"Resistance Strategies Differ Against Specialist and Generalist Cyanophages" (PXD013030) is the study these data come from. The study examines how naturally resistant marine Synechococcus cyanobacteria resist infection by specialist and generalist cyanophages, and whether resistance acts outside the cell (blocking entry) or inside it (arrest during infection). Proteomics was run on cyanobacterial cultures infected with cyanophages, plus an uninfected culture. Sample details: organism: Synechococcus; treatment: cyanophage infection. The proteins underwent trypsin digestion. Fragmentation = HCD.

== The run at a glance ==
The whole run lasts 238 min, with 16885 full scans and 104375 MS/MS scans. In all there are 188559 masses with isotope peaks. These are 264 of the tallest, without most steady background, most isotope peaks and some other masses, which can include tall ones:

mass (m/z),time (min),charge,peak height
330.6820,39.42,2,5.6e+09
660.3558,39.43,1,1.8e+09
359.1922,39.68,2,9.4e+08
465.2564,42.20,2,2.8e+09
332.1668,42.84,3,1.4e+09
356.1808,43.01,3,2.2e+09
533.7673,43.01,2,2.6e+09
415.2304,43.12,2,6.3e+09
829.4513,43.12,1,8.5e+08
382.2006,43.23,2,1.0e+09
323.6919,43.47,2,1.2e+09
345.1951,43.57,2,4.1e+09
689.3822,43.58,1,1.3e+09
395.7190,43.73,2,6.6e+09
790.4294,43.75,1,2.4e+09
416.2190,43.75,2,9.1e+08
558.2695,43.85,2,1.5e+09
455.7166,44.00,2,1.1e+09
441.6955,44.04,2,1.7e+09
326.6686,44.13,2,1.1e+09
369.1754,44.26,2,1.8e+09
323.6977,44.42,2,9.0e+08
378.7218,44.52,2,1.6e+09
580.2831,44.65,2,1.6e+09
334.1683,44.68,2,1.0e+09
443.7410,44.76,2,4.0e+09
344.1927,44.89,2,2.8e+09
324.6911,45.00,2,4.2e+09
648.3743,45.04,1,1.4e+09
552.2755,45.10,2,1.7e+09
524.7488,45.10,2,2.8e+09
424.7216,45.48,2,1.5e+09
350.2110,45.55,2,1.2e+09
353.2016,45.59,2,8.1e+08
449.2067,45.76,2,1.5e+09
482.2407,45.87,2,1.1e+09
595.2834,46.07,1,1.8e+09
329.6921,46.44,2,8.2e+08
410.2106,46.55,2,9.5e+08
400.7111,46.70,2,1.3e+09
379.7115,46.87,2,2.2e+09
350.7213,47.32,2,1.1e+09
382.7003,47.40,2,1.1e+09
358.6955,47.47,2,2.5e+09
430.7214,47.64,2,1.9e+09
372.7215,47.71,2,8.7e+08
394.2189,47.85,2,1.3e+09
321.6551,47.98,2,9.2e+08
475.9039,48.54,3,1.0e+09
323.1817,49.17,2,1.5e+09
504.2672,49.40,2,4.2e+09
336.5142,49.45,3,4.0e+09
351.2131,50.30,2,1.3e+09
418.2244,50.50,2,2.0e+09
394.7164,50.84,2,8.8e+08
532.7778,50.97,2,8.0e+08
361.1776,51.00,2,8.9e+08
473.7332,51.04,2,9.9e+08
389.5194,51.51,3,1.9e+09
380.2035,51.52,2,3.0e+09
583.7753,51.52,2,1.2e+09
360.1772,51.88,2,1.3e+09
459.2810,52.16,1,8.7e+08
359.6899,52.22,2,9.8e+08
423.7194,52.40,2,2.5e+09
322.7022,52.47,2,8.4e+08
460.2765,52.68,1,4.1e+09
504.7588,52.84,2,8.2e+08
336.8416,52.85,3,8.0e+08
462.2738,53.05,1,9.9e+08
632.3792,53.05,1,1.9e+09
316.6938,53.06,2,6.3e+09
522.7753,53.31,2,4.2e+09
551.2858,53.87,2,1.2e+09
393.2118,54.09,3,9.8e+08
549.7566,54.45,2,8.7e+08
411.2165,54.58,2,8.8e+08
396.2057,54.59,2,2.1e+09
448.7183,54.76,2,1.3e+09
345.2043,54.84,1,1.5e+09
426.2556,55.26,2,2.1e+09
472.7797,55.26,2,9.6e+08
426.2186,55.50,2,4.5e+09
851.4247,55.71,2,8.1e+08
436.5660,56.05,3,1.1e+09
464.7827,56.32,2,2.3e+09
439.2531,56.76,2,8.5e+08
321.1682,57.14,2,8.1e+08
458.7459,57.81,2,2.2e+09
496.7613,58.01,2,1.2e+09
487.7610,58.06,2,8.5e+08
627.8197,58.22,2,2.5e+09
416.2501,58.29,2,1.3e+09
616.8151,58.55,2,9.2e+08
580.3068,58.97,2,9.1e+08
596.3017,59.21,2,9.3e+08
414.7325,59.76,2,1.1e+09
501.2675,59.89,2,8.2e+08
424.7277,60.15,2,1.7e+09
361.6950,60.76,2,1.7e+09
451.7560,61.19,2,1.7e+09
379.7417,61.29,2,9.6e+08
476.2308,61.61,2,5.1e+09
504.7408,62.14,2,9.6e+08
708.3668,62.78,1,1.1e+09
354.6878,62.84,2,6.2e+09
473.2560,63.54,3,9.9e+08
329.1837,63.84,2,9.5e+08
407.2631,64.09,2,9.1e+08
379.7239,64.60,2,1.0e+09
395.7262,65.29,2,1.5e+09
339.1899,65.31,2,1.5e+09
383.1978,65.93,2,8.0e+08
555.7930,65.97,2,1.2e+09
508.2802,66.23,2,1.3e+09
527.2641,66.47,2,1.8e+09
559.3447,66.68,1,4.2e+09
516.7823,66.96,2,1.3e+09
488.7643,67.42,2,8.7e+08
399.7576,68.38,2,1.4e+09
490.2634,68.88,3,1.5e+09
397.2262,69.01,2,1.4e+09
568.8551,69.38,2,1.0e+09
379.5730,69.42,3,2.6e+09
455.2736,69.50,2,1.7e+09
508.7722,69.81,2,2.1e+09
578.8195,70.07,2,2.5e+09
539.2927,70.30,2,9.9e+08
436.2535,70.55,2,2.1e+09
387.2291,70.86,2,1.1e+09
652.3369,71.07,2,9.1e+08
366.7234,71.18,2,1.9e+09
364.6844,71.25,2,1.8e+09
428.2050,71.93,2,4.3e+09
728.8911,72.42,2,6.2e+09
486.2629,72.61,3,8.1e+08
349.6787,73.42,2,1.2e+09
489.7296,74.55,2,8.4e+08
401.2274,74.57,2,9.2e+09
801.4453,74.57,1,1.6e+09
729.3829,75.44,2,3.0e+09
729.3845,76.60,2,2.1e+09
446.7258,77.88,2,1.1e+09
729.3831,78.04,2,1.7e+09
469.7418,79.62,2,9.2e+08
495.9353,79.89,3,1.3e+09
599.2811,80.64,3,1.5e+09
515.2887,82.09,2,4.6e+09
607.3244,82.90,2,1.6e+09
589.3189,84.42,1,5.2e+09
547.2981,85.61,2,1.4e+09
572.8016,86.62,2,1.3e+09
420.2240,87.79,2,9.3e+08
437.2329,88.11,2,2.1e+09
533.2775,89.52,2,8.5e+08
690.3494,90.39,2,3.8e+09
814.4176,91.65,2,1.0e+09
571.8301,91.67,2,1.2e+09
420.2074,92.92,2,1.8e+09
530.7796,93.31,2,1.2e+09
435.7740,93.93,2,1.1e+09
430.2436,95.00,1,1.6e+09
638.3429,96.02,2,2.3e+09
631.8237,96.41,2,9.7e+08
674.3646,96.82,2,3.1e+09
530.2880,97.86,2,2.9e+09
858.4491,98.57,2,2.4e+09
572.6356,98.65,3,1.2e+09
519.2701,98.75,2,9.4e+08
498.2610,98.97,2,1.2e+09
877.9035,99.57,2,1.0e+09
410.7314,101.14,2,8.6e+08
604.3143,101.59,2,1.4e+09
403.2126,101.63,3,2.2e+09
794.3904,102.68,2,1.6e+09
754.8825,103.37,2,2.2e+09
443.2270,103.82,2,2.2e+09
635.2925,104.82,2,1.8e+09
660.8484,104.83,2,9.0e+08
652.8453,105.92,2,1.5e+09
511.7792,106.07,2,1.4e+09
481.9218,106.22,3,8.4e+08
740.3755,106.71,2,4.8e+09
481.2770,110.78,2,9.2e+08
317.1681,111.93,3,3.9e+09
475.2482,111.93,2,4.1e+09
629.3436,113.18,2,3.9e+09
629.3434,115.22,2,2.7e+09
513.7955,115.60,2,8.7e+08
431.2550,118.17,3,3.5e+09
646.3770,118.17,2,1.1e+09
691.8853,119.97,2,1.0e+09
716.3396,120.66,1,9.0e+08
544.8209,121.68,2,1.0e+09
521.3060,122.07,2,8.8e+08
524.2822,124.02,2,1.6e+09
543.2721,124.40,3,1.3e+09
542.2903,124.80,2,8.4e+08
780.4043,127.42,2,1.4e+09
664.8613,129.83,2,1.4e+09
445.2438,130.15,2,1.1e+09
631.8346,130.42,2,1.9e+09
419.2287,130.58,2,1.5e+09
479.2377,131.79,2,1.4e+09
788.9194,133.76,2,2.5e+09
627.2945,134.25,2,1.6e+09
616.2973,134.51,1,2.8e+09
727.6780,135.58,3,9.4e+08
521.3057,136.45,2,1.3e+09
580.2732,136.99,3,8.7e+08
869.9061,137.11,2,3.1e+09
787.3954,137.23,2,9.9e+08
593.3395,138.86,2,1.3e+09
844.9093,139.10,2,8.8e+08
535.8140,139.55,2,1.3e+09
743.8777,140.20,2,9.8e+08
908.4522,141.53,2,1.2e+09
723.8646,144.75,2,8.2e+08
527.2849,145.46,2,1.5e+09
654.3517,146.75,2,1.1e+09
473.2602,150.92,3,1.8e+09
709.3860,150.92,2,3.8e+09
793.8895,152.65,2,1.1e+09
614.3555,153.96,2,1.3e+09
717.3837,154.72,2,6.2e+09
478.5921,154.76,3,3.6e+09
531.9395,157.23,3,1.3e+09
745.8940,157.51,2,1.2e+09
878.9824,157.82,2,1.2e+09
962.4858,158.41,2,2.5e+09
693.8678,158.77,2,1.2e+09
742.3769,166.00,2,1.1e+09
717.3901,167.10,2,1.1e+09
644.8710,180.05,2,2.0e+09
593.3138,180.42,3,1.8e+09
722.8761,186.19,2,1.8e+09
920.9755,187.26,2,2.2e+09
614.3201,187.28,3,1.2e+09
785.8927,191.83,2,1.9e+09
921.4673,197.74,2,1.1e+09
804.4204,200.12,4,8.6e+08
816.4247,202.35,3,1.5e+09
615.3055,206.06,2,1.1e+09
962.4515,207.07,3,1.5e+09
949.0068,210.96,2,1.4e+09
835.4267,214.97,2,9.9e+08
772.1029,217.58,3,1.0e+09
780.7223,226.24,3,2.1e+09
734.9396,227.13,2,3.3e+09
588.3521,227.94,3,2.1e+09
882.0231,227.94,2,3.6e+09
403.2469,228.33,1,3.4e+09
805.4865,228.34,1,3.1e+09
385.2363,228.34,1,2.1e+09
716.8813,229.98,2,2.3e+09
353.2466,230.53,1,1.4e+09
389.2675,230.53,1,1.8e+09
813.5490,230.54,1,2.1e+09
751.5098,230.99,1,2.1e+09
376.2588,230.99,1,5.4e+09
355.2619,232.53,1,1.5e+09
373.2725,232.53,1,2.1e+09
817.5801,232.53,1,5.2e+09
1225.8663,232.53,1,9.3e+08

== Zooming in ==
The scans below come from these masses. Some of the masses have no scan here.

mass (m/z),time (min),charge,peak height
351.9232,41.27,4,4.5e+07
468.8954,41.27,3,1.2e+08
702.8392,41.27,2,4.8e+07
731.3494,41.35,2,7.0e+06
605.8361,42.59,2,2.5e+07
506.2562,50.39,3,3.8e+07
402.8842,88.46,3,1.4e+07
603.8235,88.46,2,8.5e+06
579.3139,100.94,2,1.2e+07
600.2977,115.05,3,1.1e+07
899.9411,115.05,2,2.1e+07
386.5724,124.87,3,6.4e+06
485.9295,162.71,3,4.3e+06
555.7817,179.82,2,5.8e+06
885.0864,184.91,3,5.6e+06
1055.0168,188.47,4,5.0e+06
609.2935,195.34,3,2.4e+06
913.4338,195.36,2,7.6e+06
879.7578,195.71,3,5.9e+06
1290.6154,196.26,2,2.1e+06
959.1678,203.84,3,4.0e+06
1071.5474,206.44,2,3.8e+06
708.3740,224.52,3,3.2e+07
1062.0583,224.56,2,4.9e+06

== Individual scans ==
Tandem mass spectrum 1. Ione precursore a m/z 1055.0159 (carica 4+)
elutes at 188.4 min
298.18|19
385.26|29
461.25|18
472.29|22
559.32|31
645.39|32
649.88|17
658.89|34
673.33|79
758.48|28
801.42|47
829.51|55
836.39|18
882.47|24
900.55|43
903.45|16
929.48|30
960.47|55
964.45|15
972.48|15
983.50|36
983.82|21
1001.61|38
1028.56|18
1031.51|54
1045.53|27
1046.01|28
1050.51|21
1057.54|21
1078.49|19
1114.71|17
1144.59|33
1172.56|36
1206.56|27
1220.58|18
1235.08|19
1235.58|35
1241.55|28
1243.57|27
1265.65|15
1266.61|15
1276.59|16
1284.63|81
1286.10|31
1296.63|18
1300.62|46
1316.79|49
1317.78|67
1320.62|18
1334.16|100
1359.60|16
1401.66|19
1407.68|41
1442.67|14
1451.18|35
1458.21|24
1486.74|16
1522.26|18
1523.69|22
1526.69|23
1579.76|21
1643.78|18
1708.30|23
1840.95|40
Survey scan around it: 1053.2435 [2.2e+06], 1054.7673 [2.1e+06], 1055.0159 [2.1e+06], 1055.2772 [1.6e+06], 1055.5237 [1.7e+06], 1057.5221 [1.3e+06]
What each peak is:
385.26	y3
472.29	y4
559.32	y5
801.42	y7
929.48	y8
1057.54	y9
1172.56	y10
1300.62	y12
1401.66	y13
1266.61	y24++
1028.56	b9
1206.56	b23++
1235.08	b24++
1284.63	b25++
1334.16	b26++
1407.68	b27++
1458.21	b28++
972.48	b28+++
1486.74	b29++
1522.26	b30++
1579.76	b31++
1643.78	b32++
298.18	int SIP
1235.58	b24++ isotope
Assignment: SGLDWTVIRPGGLSEDDGRAEAEGVVFTGADQQQNSSIPR isolated at M+2 (highly likely)

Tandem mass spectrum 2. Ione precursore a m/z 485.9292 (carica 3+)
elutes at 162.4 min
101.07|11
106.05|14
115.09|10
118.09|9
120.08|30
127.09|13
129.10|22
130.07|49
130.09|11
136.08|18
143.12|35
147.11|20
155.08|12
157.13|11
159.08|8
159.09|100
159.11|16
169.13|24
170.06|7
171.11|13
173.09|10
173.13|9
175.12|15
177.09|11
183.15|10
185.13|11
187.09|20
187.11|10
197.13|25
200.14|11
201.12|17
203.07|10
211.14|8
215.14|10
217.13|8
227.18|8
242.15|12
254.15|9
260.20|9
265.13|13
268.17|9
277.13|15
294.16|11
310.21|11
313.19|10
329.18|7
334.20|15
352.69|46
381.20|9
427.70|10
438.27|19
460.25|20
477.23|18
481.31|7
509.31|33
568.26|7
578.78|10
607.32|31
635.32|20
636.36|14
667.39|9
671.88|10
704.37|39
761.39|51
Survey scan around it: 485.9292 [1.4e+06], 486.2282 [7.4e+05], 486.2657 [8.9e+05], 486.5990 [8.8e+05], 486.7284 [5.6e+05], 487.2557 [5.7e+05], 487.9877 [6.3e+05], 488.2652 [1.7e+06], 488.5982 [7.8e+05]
What each peak is:
147.11	y1
460.25	y4
607.32	y5
704.37	y6
352.69	y6++
761.39	y7
381.20	y7++
197.13	b2
310.21	b3
438.27	b4
509.31	b5
129.10	y1-H2O
130.09	y1-NH3
200.14	y2-H2O
201.12	y2-NH3
329.18	y3-NH3
169.13	a2
481.31	a5
127.09	int GP-CO
155.08	int GP
242.15	int LQ
313.19	int LQA
101.07	immonium Q
120.08	immonium F
159.09	immonium W
Assignment: PVLQAWGPFNQAK (almost certain)

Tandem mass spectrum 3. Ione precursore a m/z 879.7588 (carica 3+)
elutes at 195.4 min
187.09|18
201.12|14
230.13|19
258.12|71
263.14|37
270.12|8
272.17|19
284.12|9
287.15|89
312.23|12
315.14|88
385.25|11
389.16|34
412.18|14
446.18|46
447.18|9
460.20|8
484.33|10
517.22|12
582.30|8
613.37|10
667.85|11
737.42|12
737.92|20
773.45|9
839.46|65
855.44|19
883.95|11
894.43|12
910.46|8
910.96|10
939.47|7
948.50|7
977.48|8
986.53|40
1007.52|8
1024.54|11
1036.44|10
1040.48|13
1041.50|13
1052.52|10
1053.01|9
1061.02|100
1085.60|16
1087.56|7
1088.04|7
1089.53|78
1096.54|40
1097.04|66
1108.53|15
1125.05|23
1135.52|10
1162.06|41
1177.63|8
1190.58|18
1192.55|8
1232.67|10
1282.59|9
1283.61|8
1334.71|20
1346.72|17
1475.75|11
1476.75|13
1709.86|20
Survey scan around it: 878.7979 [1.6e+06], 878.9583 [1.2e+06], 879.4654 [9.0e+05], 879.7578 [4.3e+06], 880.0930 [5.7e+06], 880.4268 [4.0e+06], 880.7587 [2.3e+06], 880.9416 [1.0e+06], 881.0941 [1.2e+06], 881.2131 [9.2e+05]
What each peak is:
272.17	y2
385.25	y3
484.33	y4
613.37	y5
839.46	y7
986.53	y8
1085.60	y9
1232.67	y10
1346.72	y11
1475.75	y12
1709.86	y14
855.44	y14++
1061.02	y18++
1096.54	y19++
1162.06	y20++
315.14	b2
446.18	b3
517.22	b4
910.46	y15-H2O++
910.96	y15-NH3++
1052.52	y18-NH3++
1088.04	y19-NH3++
287.15	a2
284.12	int PAD
389.16	int WMA
412.18	int PADQ
1097.04	y19++ isotope
1476.75	y12 isotope
Assignment: (cam)-AWMAPADQPHENFVFPEEVLPR (more likely than not) / AWM(cam)APADQPHENFVFPEEVLPR (less likely)
Same sequence; the site is what is uncertain.

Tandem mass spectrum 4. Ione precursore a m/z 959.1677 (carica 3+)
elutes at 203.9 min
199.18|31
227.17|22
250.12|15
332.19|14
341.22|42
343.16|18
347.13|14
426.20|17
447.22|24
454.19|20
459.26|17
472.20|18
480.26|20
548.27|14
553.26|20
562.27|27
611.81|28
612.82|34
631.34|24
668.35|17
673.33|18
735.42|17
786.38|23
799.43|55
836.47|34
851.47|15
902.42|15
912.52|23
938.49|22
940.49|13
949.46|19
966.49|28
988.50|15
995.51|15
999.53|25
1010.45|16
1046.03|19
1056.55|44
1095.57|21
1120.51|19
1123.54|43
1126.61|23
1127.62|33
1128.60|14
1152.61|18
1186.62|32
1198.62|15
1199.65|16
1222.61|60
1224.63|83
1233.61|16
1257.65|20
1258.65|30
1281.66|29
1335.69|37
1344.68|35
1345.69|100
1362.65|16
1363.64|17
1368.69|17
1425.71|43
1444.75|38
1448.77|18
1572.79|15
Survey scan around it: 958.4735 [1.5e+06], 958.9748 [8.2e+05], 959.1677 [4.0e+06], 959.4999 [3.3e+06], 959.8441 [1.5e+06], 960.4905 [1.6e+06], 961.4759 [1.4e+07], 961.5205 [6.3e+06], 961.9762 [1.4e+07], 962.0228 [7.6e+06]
What each peak is:
480.26	y4
735.42	y7
836.47	y8
999.53	y9
1056.55	y10
1224.63	y12
612.82	y12++
1281.66	y13
1368.69	y14
1425.71	y15
1010.45	b10
1123.54	b11
562.27	b11++
1222.61	b12
611.81	b12++
1335.69	b13
668.35	b13++
1448.77	b14
1198.62	y24-H2O++
553.26	b11-H2O++
Assignment: SVDASGHIENIVILGSGPAGYTAAIYAAR isolated at M+2 (highly likely)

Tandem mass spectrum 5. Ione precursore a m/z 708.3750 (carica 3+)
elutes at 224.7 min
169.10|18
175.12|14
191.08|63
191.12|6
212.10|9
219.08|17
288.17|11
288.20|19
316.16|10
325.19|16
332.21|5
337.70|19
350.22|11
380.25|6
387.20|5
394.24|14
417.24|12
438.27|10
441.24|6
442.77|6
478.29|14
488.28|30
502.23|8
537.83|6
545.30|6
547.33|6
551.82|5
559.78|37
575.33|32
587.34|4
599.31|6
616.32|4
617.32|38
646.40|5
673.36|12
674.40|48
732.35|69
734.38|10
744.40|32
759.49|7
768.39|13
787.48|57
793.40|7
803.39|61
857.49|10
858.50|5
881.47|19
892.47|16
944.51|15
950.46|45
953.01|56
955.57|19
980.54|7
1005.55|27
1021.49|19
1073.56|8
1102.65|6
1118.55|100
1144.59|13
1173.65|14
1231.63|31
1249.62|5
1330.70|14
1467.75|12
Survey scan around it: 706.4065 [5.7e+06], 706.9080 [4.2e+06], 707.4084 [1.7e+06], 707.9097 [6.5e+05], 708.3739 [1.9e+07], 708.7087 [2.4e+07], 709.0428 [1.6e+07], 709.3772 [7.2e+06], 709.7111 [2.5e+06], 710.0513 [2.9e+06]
What each peak is:
175.12	y1
288.20	y2
417.24	y3
488.28	y4
617.32	y5
732.35	y6
803.39	y7
950.46	y8
1021.49	y9
1118.55	y10
559.78	y10++
1231.63	y11
616.32	y11++
1330.70	y12
1467.75	y13
734.38	y13++
953.01	y17++
219.08	b2
793.40	b7
892.47	b8
1005.55	b9
1173.65	b11
599.31	y5-H2O
191.08	a2
169.10	int PA
212.10	int PN
316.16	int PAF
325.19	int PNL
350.22	int LHV
387.20	int PAFA
438.27	int PNLL
502.23	int PAFAD
575.33	int PNLLH
674.40	int PNLLHV
Assignment: SMPNLLHVLPAFADEAELR (highly likely)

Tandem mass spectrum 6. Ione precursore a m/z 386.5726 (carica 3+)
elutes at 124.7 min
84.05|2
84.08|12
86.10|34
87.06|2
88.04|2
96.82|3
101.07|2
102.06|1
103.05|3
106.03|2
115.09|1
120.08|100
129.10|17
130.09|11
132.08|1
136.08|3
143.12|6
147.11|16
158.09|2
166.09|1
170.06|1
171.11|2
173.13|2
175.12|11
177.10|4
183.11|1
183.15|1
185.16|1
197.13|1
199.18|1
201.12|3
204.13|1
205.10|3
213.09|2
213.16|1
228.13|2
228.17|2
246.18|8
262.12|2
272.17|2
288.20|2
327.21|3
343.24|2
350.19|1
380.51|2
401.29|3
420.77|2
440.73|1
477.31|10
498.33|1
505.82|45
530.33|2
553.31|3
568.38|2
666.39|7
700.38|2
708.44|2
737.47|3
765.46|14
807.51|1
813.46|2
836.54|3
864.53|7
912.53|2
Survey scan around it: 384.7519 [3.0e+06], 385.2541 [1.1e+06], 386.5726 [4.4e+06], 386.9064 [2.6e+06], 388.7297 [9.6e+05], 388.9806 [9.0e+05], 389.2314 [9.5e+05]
What each peak is:
147.11	y1
246.18	y2
173.13	y3++
420.77	y7++
477.31	y8++
505.82	y9++
205.10	b2
700.38	b6
813.46	b7
912.53	b8
129.10	y1-H2O
130.09	y1-NH3
228.17	y2-H2O
177.10	a2
143.12	int GI-CO
171.11	int GI
185.16	int LV-CO
213.16	int LV
327.21	int GIR
84.05	immonium E-H2O
84.08	immonium K-NH3
86.10	immonium L/I
102.06	immonium E
120.08	immonium F
Assignment: FGIRPELVVK (almost certain)

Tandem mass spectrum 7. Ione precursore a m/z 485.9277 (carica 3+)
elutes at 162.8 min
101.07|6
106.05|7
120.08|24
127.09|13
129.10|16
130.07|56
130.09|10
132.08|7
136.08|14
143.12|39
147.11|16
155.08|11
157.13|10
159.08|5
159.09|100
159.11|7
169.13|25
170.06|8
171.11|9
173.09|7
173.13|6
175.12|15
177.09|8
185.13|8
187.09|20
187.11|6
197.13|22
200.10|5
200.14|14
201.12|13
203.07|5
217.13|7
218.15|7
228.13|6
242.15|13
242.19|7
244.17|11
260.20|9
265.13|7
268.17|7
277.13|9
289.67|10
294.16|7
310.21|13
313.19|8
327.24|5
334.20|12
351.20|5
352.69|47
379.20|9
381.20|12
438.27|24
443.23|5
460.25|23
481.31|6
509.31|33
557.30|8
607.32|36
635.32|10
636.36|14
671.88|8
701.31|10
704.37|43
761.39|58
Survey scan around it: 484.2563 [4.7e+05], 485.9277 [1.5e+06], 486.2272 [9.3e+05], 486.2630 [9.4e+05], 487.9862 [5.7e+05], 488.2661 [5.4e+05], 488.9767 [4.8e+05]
Same precursor as scan 2 and at about the same time. Shared peaks include that scan's b5, y1, y4, y5, y6, y6++, y7 and y7++.
What each peak is:
147.11	y1
218.15	y2
460.25	y4
607.32	y5
704.37	y6
352.69	y6++
761.39	y7
381.20	y7++
197.13	b2
310.21	b3
438.27	b4
509.31	b5
129.10	y1-H2O
130.09	y1-NH3
200.14	y2-H2O
201.12	y2-NH3
443.23	y4-NH3
169.13	a2
481.31	a5
127.09	int GP-CO
155.08	int GP
200.10	int QA
242.15	int LQ
313.19	int LQA
101.07	immonium Q
120.08	immonium F
159.09	immonium W
Assignment: PVLQAWGPFNQAK (almost certain)

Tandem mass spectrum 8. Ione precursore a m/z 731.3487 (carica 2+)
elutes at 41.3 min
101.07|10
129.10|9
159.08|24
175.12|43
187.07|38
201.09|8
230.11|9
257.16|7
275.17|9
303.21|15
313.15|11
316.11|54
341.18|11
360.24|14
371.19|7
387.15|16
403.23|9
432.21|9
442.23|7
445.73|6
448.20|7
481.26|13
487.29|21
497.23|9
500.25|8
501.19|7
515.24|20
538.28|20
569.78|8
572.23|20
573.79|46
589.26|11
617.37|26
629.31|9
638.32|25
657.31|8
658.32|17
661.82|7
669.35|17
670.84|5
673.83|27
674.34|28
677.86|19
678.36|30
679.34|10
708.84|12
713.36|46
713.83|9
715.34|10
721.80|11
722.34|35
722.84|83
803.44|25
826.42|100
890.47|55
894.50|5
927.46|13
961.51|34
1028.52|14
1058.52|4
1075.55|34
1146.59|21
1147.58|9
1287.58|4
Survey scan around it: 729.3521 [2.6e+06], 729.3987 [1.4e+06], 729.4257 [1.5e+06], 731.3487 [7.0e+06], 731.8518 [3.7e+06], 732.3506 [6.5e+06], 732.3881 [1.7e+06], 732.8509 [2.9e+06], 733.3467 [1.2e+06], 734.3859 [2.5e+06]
What each peak is:
175.12	y1
303.21	y2
617.37	y4
803.44	y6
890.47	y7
445.73	y7++
961.51	y8
481.26	y8++
1075.55	y9
538.28	y9++
1146.59	y10
573.79	y10++
638.32	y11++
673.83	y12++
187.07	b2
316.11	b3
387.15	b4
501.19	b5
572.23	b6
1287.58	b12
1058.52	y9-NH3
629.31	y11-H2O++
159.08	a2
722.34	prec-H2O++
722.84	prec-NH3++
201.09	int AE
230.11	int ASA
674.34	y12++ isotope
Assignment: DAEANASADK(cam)EKR (about even) / DAEANASADKEK(cam)R (less likely) / DAEANASADKE(cam)KR (less likely)
Same sequence; the site is what is uncertain.

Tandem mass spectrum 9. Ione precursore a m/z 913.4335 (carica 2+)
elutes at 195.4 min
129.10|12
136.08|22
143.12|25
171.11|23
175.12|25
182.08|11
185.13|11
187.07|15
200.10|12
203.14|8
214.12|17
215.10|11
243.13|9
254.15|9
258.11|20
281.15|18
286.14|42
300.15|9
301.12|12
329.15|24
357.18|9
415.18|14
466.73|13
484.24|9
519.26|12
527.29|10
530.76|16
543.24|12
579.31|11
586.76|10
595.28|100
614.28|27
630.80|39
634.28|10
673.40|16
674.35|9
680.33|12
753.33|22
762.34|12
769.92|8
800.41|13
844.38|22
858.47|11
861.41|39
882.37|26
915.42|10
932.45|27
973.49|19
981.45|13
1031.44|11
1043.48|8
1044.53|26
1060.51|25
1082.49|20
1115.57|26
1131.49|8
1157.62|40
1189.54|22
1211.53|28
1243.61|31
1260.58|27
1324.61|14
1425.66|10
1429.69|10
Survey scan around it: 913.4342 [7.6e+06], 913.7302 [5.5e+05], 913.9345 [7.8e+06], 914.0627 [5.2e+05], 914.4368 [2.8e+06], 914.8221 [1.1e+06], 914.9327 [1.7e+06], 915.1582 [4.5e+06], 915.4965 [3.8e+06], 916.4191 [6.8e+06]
What each peak is:
182.08	y1
281.15	y2
185.13	b2
519.26	b5
634.28	b6
762.34	b7
861.41	b8
932.45	b9
1060.51	b10
1189.54	b11
1260.58	b12
844.38	b8-NH3
915.42	b9-NH3
1043.48	b10-NH3
286.14	int AVD
300.15	int EAV
329.15	int AQE
357.18	int AVDA
415.18	int EAVD
136.08	immonium Y
Assignment: LAGNYDQVAQEAVDAVY (almost certain)

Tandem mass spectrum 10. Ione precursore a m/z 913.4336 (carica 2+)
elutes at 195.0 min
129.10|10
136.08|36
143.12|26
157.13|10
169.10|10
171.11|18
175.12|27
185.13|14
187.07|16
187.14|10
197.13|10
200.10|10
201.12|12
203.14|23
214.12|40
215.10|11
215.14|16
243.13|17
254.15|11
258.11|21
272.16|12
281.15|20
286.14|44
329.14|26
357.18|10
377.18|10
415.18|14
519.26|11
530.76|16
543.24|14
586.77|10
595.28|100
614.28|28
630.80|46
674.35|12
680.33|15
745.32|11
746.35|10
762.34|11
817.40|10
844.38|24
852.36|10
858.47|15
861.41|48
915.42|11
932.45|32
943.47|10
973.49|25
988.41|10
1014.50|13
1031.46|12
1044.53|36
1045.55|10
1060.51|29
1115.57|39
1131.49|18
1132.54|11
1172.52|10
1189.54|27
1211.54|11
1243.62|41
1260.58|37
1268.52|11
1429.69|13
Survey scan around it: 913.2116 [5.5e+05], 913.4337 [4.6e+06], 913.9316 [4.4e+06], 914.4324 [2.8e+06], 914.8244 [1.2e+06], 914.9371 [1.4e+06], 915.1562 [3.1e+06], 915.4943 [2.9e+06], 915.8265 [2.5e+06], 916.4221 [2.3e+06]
The same precursor as scan 9 and at about the same time. The peaks in common include that scan's b5, b7, b8, b9, b10, b11, b12 and y2.
What each peak is:
281.15	y2
185.13	b2
519.26	b5
762.34	b7
861.41	b8
932.45	b9
1060.51	b10
1189.54	b11
1260.58	b12
745.32	b7-NH3
844.38	b8-NH3
915.42	b9-NH3
1172.52	b11-NH3
157.13	a2
286.14	int AVD
329.14	int AQE
357.18	int AVDA
415.18	int EAVD
136.08	immonium Y
Assignment: LAGNYDQVAQEAVDAVY (almost certain)

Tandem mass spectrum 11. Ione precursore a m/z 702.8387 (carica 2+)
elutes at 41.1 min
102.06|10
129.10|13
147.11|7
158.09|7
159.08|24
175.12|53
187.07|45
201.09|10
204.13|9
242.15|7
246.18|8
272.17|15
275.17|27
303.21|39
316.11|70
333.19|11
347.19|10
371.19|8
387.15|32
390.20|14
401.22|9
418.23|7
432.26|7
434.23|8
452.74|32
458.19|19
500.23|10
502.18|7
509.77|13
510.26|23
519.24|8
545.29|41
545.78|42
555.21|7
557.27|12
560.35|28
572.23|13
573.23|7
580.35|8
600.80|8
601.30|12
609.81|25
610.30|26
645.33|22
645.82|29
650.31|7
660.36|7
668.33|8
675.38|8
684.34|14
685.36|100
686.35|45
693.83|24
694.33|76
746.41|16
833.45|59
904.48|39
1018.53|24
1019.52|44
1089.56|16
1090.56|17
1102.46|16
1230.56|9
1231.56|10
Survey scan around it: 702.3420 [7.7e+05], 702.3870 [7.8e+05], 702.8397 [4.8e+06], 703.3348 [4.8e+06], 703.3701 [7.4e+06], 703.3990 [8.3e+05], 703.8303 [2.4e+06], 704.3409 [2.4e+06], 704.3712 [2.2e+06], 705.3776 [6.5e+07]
What each peak is:
175.12	y1
303.21	y2
432.26	y3
560.35	y4
675.38	y5
746.41	y6
833.45	y7
904.48	y8
452.74	y8++
1018.53	y9
509.77	y9++
1089.56	y10
545.29	y10++
609.81	y11++
645.33	y12++
187.07	b2
316.11	b3
387.15	b4
572.23	b6
1102.46	b11
1230.56	b12
158.09	y1-NH3
600.80	y11-H2O++
601.30	y11-NH3++
555.21	b6-NH3
159.08	a2
693.83	prec-H2O++
694.33	prec-NH3++
201.09	int AE
102.06	immonium E
610.30	y11++ isotope
645.82	y12++ isotope
1090.56	y10 isotope
1231.56	b12 isotope
Assignment: DAEANASADKEKR (almost certain)

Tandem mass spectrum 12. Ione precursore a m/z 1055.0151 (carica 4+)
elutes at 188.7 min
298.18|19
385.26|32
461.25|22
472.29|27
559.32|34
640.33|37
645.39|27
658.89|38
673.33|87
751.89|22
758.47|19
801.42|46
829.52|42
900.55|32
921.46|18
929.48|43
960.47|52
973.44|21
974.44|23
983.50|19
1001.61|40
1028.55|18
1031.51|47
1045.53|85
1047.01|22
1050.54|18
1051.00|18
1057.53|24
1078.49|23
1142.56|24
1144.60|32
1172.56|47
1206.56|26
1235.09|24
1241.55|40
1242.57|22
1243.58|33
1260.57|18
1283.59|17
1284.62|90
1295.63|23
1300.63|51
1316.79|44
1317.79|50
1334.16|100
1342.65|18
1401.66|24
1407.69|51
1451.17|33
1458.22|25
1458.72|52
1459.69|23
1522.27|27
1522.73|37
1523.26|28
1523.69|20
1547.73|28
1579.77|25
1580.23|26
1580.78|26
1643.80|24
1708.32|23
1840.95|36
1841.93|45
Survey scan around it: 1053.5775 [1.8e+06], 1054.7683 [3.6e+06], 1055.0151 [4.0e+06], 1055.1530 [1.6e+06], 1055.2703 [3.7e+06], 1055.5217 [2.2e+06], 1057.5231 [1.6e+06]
What each peak is:
385.26	y3
472.29	y4
559.32	y5
801.42	y7
929.48	y8
1057.53	y9
1172.56	y10
1243.58	y11
1300.63	y12
1401.66	y13
1028.55	b9
1206.56	b23++
1235.09	b24++
1284.62	b25++
1334.16	b26++
1407.69	b27++
1458.22	b28++
1522.27	b30++
1579.77	b31++
1643.80	b32++
1283.59	y12-NH3
298.18	int SIP
1458.72	b28++ isotope
Assignment: SGLDWTVIRPGGLSEDDGRAEAEGVVFTGADQQQNSSIPR isolated at M+2 (highly likely)

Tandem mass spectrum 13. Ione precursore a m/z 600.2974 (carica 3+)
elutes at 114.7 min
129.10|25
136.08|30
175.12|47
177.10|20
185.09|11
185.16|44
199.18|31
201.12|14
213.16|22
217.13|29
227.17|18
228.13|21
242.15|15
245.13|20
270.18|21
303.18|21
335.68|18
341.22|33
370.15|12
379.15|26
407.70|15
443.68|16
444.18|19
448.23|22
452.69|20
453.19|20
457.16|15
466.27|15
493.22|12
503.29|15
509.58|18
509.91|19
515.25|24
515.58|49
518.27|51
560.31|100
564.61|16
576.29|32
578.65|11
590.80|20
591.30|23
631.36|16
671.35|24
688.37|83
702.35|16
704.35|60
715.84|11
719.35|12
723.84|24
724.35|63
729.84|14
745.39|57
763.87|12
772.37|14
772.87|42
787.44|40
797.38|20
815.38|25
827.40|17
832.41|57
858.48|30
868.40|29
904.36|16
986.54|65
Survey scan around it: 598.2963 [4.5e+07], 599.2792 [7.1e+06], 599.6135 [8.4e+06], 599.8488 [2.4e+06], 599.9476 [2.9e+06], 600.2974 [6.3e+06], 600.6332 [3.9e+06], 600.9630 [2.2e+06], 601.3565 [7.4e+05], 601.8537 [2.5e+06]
What each peak is:
175.12	y1
448.23	y3
576.29	y4
704.35	y5
832.41	y6
729.84	y12++
227.17	b2
341.22	b3
868.40	b8
815.38	y6-NH3
199.18	a2
457.16	int PEDD
Assignment: LLNPEDDAVQQQC(cam)LR (almost certain)

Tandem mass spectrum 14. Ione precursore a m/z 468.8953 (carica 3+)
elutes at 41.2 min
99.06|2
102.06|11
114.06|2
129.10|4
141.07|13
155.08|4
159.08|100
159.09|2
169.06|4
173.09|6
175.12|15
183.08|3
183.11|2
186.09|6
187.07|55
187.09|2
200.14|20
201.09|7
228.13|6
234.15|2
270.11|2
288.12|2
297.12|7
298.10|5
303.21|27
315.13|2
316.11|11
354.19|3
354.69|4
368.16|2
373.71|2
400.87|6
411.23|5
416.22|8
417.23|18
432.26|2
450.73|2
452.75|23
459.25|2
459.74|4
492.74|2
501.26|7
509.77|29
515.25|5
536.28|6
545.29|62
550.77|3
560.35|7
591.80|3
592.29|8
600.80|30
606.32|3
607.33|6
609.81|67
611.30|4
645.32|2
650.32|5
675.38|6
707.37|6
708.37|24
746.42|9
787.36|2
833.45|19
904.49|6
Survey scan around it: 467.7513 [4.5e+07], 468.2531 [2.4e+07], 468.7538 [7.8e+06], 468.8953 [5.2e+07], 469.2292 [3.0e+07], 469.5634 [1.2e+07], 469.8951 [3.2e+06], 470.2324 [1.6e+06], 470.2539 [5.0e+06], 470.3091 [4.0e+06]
The same neutral mass as scan 11, at another charge and at about the same time. Shared peaks include that scan's y6, y7, y8, y8++, y9++, y10++, y11++ and y12++.
What each peak is:
175.12	y1
303.21	y2
432.26	y3
560.35	y4
675.38	y5
746.42	y6
373.71	y6++
833.45	y7
417.23	y7++
904.49	y8
452.75	y8++
509.77	y9++
545.29	y10++
609.81	y11++
645.32	y12++
187.07	b2
316.11	b3
501.26	y9-NH3++
536.28	y10-H2O++
600.80	y11-H2O++
169.06	b2-H2O
298.10	b3-H2O
159.08	a2
288.12	a3
173.09	int AE-CO
183.08	int AE-H2O
186.09	int AN
201.09	int AE
297.12	int EAN-H2O
315.13	int EAN
102.06	immonium E
187.09	int AN isotope
Assignment: DAEANASADKEKR (almost certain)

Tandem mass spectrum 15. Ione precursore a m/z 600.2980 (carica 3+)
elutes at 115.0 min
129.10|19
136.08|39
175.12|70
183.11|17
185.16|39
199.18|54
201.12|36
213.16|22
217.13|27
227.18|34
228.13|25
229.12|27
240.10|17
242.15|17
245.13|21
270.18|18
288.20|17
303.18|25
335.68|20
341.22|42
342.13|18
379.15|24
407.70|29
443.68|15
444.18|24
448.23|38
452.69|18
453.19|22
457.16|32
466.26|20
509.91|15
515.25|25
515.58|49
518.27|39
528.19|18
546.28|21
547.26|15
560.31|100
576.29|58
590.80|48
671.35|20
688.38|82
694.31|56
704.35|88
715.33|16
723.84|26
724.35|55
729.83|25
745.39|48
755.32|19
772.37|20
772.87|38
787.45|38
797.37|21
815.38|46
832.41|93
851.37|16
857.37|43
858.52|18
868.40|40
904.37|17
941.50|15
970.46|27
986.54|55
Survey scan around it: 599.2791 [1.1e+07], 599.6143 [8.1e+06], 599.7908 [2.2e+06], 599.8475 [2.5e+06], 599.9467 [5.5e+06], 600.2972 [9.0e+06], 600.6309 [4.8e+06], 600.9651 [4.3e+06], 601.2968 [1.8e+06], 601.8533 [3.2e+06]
Same precursor as scan 13 and at about the same time. The peaks in common include that scan's b3, b8, y1, y3, y4, y5, y6 and y12++.
What each peak is:
175.12	y1
288.20	y2
448.23	y3
576.29	y4
704.35	y5
832.41	y6
729.83	y12++
227.18	b2
341.22	b3
797.37	b7
868.40	b8
815.38	y6-NH3
851.37	b8-NH3
199.18	a2
342.13	int PED
457.16	int PEDD
528.19	int PEDDA
Assignment: LLNPEDDAVQQQC(cam)LR (almost certain)

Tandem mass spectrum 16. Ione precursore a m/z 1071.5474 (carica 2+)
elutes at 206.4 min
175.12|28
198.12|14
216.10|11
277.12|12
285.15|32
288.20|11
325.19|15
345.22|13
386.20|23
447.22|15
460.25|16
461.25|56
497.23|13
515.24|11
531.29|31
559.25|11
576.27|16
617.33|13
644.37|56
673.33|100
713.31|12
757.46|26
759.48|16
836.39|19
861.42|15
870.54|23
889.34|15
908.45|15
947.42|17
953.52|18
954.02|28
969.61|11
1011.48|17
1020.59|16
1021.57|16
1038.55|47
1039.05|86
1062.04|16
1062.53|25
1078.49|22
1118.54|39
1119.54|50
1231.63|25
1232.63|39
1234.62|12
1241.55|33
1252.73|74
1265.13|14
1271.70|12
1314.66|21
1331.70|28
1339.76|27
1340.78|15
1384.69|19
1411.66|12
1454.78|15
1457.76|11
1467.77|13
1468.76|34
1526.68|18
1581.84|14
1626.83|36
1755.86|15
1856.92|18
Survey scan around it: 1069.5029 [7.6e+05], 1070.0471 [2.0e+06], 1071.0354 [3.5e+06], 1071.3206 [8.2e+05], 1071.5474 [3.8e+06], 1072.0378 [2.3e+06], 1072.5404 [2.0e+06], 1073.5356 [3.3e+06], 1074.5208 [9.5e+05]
What each peak is:
175.12	y1
288.20	y2
617.33	y5
1118.54	y10
1231.63	y11
1467.77	y13
559.25	b5
908.45	b8
1119.54	y10 isotope
1232.63	y11 isotope
1468.76	y13 isotope
Assignment: SM(ox)PNLLHVLPAFADEAELR isolated at M+3 (about even)

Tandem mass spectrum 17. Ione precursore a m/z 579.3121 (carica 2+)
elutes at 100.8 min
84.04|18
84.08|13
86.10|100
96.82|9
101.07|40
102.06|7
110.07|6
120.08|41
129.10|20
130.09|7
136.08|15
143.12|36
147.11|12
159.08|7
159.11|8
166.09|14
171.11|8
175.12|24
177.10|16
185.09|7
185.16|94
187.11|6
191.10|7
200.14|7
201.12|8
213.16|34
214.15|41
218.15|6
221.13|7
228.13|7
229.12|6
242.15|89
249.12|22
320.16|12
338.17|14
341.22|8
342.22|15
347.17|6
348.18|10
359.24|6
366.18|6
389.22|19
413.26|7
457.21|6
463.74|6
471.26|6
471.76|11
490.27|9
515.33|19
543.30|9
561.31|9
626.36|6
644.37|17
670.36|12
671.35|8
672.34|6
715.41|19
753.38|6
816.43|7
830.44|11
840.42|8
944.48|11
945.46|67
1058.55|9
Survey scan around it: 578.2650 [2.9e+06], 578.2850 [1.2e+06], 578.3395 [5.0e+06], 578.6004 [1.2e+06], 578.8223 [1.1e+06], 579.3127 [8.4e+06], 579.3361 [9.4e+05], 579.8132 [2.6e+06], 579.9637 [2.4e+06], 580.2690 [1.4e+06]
What each peak is:
175.12	y1
359.24	y3
515.33	y5
644.37	y6
715.41	y7
830.44	y8
945.46	y9
1058.55	y10
213.16	b2
626.36	y6-H2O
185.16	a2
228.13	int GVA
341.22	int GVAL
84.04	immonium E-H2O
86.10	immonium L/I
102.06	immonium E
Assignment: VLDDAEGVALR (almost certain)

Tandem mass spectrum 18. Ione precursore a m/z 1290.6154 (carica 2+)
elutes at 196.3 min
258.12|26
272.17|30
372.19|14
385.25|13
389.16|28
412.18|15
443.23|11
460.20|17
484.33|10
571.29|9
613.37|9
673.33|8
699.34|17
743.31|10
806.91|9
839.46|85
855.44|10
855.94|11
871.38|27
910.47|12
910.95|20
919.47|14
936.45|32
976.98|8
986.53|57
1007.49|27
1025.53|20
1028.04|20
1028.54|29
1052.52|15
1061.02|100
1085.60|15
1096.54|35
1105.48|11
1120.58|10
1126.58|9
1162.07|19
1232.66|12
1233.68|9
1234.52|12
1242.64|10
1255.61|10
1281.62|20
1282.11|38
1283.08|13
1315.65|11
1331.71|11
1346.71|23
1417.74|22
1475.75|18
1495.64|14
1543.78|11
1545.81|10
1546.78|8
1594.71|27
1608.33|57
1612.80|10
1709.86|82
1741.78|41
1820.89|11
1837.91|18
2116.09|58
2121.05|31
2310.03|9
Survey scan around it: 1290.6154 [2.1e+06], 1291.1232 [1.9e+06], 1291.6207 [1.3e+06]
What each peak is:
272.17	y2
385.25	y3
484.33	y4
613.37	y5
839.46	y7
986.53	y8
1085.60	y9
1232.66	y10
1346.71	y11
1475.75	y12
1612.80	y13
806.91	y13++
1709.86	y14
855.44	y14++
1837.91	y15
919.47	y15++
976.98	y16++
2121.05	y18
1061.02	y18++
1096.54	y19++
1162.07	y20++
258.12	b2
389.16	b3
460.20	b4
743.31	b7
871.38	b8
1105.48	b10
1234.52	b11
1495.64	b13
1594.71	b14
1741.78	b15
1820.89	y15-NH3
910.47	y15-H2O++
910.95	y15-NH3++
1052.52	y18-NH3++
1281.62	prec-H2O++
1282.11	prec-NH3++
412.18	int PADQ
855.94	y14++ isotope
Assignment: AWMAPADQPHENFVFPEEVLPR (almost certain)

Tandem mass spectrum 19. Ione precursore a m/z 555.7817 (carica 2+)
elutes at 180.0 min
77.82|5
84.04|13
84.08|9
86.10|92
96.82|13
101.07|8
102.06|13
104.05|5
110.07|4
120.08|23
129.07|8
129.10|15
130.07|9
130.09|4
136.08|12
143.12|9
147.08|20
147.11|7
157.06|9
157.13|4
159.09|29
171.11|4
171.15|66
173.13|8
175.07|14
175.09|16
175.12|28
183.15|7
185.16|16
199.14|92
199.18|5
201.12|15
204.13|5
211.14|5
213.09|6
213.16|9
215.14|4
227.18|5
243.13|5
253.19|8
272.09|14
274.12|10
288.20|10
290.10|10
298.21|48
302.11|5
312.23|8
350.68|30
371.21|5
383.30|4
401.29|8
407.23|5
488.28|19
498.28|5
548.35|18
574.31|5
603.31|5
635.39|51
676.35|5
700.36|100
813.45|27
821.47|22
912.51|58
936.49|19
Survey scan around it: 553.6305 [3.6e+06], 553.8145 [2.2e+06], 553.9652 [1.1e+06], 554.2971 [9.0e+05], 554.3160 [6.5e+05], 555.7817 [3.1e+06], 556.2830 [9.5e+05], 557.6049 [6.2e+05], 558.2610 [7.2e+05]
What each peak is:
175.12	y1
288.20	y2
401.29	y3
548.35	y4
635.39	y5
821.47	y6
936.49	y7
175.07	b2
290.10	b3
157.06	b2-H2O
272.09	b3-H2O
147.08	a2
86.10	immonium L/I
120.08	immonium F
159.09	immonium W
Assignment: SSDWSFILR (almost certain)

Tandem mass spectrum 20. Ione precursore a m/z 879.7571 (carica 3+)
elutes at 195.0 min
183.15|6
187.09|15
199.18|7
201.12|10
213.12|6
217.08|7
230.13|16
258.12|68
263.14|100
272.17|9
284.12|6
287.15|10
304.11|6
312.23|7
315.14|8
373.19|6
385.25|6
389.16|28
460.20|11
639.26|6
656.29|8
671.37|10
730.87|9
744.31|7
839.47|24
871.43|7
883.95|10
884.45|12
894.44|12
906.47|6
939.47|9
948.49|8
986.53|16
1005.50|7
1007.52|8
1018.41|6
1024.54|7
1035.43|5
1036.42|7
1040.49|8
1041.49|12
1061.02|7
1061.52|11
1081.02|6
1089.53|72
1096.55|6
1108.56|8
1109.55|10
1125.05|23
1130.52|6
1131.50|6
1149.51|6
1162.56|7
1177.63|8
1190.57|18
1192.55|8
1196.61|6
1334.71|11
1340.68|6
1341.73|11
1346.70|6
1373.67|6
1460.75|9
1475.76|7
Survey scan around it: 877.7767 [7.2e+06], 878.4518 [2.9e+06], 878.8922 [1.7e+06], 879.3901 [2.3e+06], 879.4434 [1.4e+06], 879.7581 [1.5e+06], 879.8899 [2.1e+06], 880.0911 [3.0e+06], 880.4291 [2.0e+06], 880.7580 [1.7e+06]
Relative to scan 18, the neutral mass is about 57.03 Da heavier. Recurring here: that scan's b3, b4, y2, y3, y7, y8, y11 and y12. Shifted by that mass, divided by the ion's charge: scan 18's y14++ to 883.95, y16++ to 1005.50, y18++ to 1089.53, y19++ to 1125.05, y20++ to 1190.57.
What each peak is:
272.17	y2
385.25	y3
839.47	y7
986.53	y8
1346.70	y11
1475.76	y12
883.95	y14++
1005.50	y16++
1089.53	y18++
1125.05	y19++
1190.57	y20++
258.12	b2
389.16	b3
460.20	b4
939.47	y15-NH3++
1081.02	y18-NH3++
230.13	a2
284.12	int PAD
884.45	y14++ isotope
Assignment: AWMAPADQPH(cam)ENFVFPEEVLPR (more likely than not)

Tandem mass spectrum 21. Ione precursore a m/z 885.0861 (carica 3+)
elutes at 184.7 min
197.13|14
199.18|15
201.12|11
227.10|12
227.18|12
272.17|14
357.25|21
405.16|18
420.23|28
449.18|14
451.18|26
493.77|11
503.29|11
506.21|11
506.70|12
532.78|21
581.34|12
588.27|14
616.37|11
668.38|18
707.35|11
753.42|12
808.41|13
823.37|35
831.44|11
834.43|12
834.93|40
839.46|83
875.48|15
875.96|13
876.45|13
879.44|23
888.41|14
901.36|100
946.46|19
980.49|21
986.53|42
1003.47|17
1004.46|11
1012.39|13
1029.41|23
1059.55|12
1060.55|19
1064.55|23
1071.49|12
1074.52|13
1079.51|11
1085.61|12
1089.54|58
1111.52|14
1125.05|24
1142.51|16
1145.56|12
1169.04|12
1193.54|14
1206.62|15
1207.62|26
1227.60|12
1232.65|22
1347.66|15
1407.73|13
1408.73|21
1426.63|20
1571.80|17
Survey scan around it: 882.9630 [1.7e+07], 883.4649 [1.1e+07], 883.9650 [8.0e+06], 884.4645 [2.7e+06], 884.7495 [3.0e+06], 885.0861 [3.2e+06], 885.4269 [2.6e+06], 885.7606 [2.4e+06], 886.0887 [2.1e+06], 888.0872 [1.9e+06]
What each peak is:
272.17	y2
839.46	y7
420.23	y7++
986.53	y8
493.77	y8++
1085.61	y9
1089.54	y18++
1125.05	y19++
405.16	b3
823.37	b8-CH4SO
Assignment: AWM(ox)APADQPH(cam)ENFVFPEEVLPR (less likely) / AWM(ox)APADQPHE(cam)NFVFPEEVLPR (less likely) / AWM(ox)APAD(cam)QPHENFVFPEEVLPR (less likely)
Same sequence; the site is what is uncertain.

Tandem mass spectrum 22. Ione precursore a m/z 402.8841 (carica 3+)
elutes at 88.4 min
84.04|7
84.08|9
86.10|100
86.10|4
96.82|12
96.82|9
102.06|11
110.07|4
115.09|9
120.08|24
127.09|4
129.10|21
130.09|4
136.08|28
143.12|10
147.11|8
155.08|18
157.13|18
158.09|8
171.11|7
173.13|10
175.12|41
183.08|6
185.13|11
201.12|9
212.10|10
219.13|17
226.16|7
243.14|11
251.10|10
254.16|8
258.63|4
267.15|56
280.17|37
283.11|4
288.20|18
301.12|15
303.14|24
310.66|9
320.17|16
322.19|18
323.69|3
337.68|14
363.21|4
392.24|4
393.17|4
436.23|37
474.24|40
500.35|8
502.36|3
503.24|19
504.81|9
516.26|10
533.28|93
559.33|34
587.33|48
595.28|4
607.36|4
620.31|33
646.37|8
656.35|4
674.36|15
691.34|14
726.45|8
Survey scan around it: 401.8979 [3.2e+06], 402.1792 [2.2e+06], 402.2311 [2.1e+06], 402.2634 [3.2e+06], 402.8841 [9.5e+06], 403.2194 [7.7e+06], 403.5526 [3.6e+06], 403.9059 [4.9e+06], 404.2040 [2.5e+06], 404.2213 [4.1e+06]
What each peak is:
175.12	y1
322.19	y2
436.23	y3
533.28	y4
267.15	y4++
620.31	y5
310.66	y5++
320.17	b2
474.24	b4
587.33	b5
674.36	b6
337.68	b6++
158.09	y1-NH3
516.26	y4-NH3
258.63	y4-NH3++
303.14	b2-NH3
656.35	b6-H2O
559.33	a5
646.37	a6
127.09	int PG-CO
143.12	int GI-CO
155.08	int PG
171.11	int GI
173.13	int IS-CO
201.12	int IS
212.10	int PN
254.16	int RP
86.10	immonium L/I
120.08	immonium F
136.08	immonium Y
Assignment: YRPGISPNFR (almost certain)

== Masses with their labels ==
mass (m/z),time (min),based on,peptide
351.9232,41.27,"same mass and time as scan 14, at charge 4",DAEANASADKEKR
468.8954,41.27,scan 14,DAEANASADKEKR
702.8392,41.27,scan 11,DAEANASADKEKR
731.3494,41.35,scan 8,DAEANASADK(cam)EKR (only a guess)
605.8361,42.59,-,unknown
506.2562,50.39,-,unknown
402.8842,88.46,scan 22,YRPGISPNFR
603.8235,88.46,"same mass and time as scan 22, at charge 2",YRPGISPNFR
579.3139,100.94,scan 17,VLDDAEGVALR
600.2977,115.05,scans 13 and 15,LLNPEDDAVQQQC(cam)LR
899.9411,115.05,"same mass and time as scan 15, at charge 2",LLNPEDDAVQQQC(cam)LR
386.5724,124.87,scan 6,FGIRPELVVK
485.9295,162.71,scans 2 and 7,PVLQAWGPFNQAK
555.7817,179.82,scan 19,SSDWSFILR
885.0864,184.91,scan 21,AWM(ox)APADQPH(cam)ENFVFPEEVLPR (only a guess)
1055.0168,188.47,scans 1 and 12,SGLDWTVIRPGGLSEDDGRAEAEGVVFTGADQQQNSSIPR isolated at M+2
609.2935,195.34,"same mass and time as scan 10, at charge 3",LAGNYDQVAQEAVDAVY
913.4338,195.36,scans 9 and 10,LAGNYDQVAQEAVDAVY
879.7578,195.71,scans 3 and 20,AWMAPADQPH(cam)ENFVFPEEVLPR (uncertain)
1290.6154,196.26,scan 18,AWMAPADQPHENFVFPEEVLPR
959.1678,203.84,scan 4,SVDASGHIENIVILGSGPAGYTAAIYAAR isolated at M+2
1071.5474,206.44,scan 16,SM(ox)PNLLHVLPAFADEAELR isolated at M+3 (uncertain)
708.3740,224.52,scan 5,SMPNLLHVLPAFADEAELR
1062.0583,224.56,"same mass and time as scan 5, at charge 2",SMPNLLHVLPAFADEAELR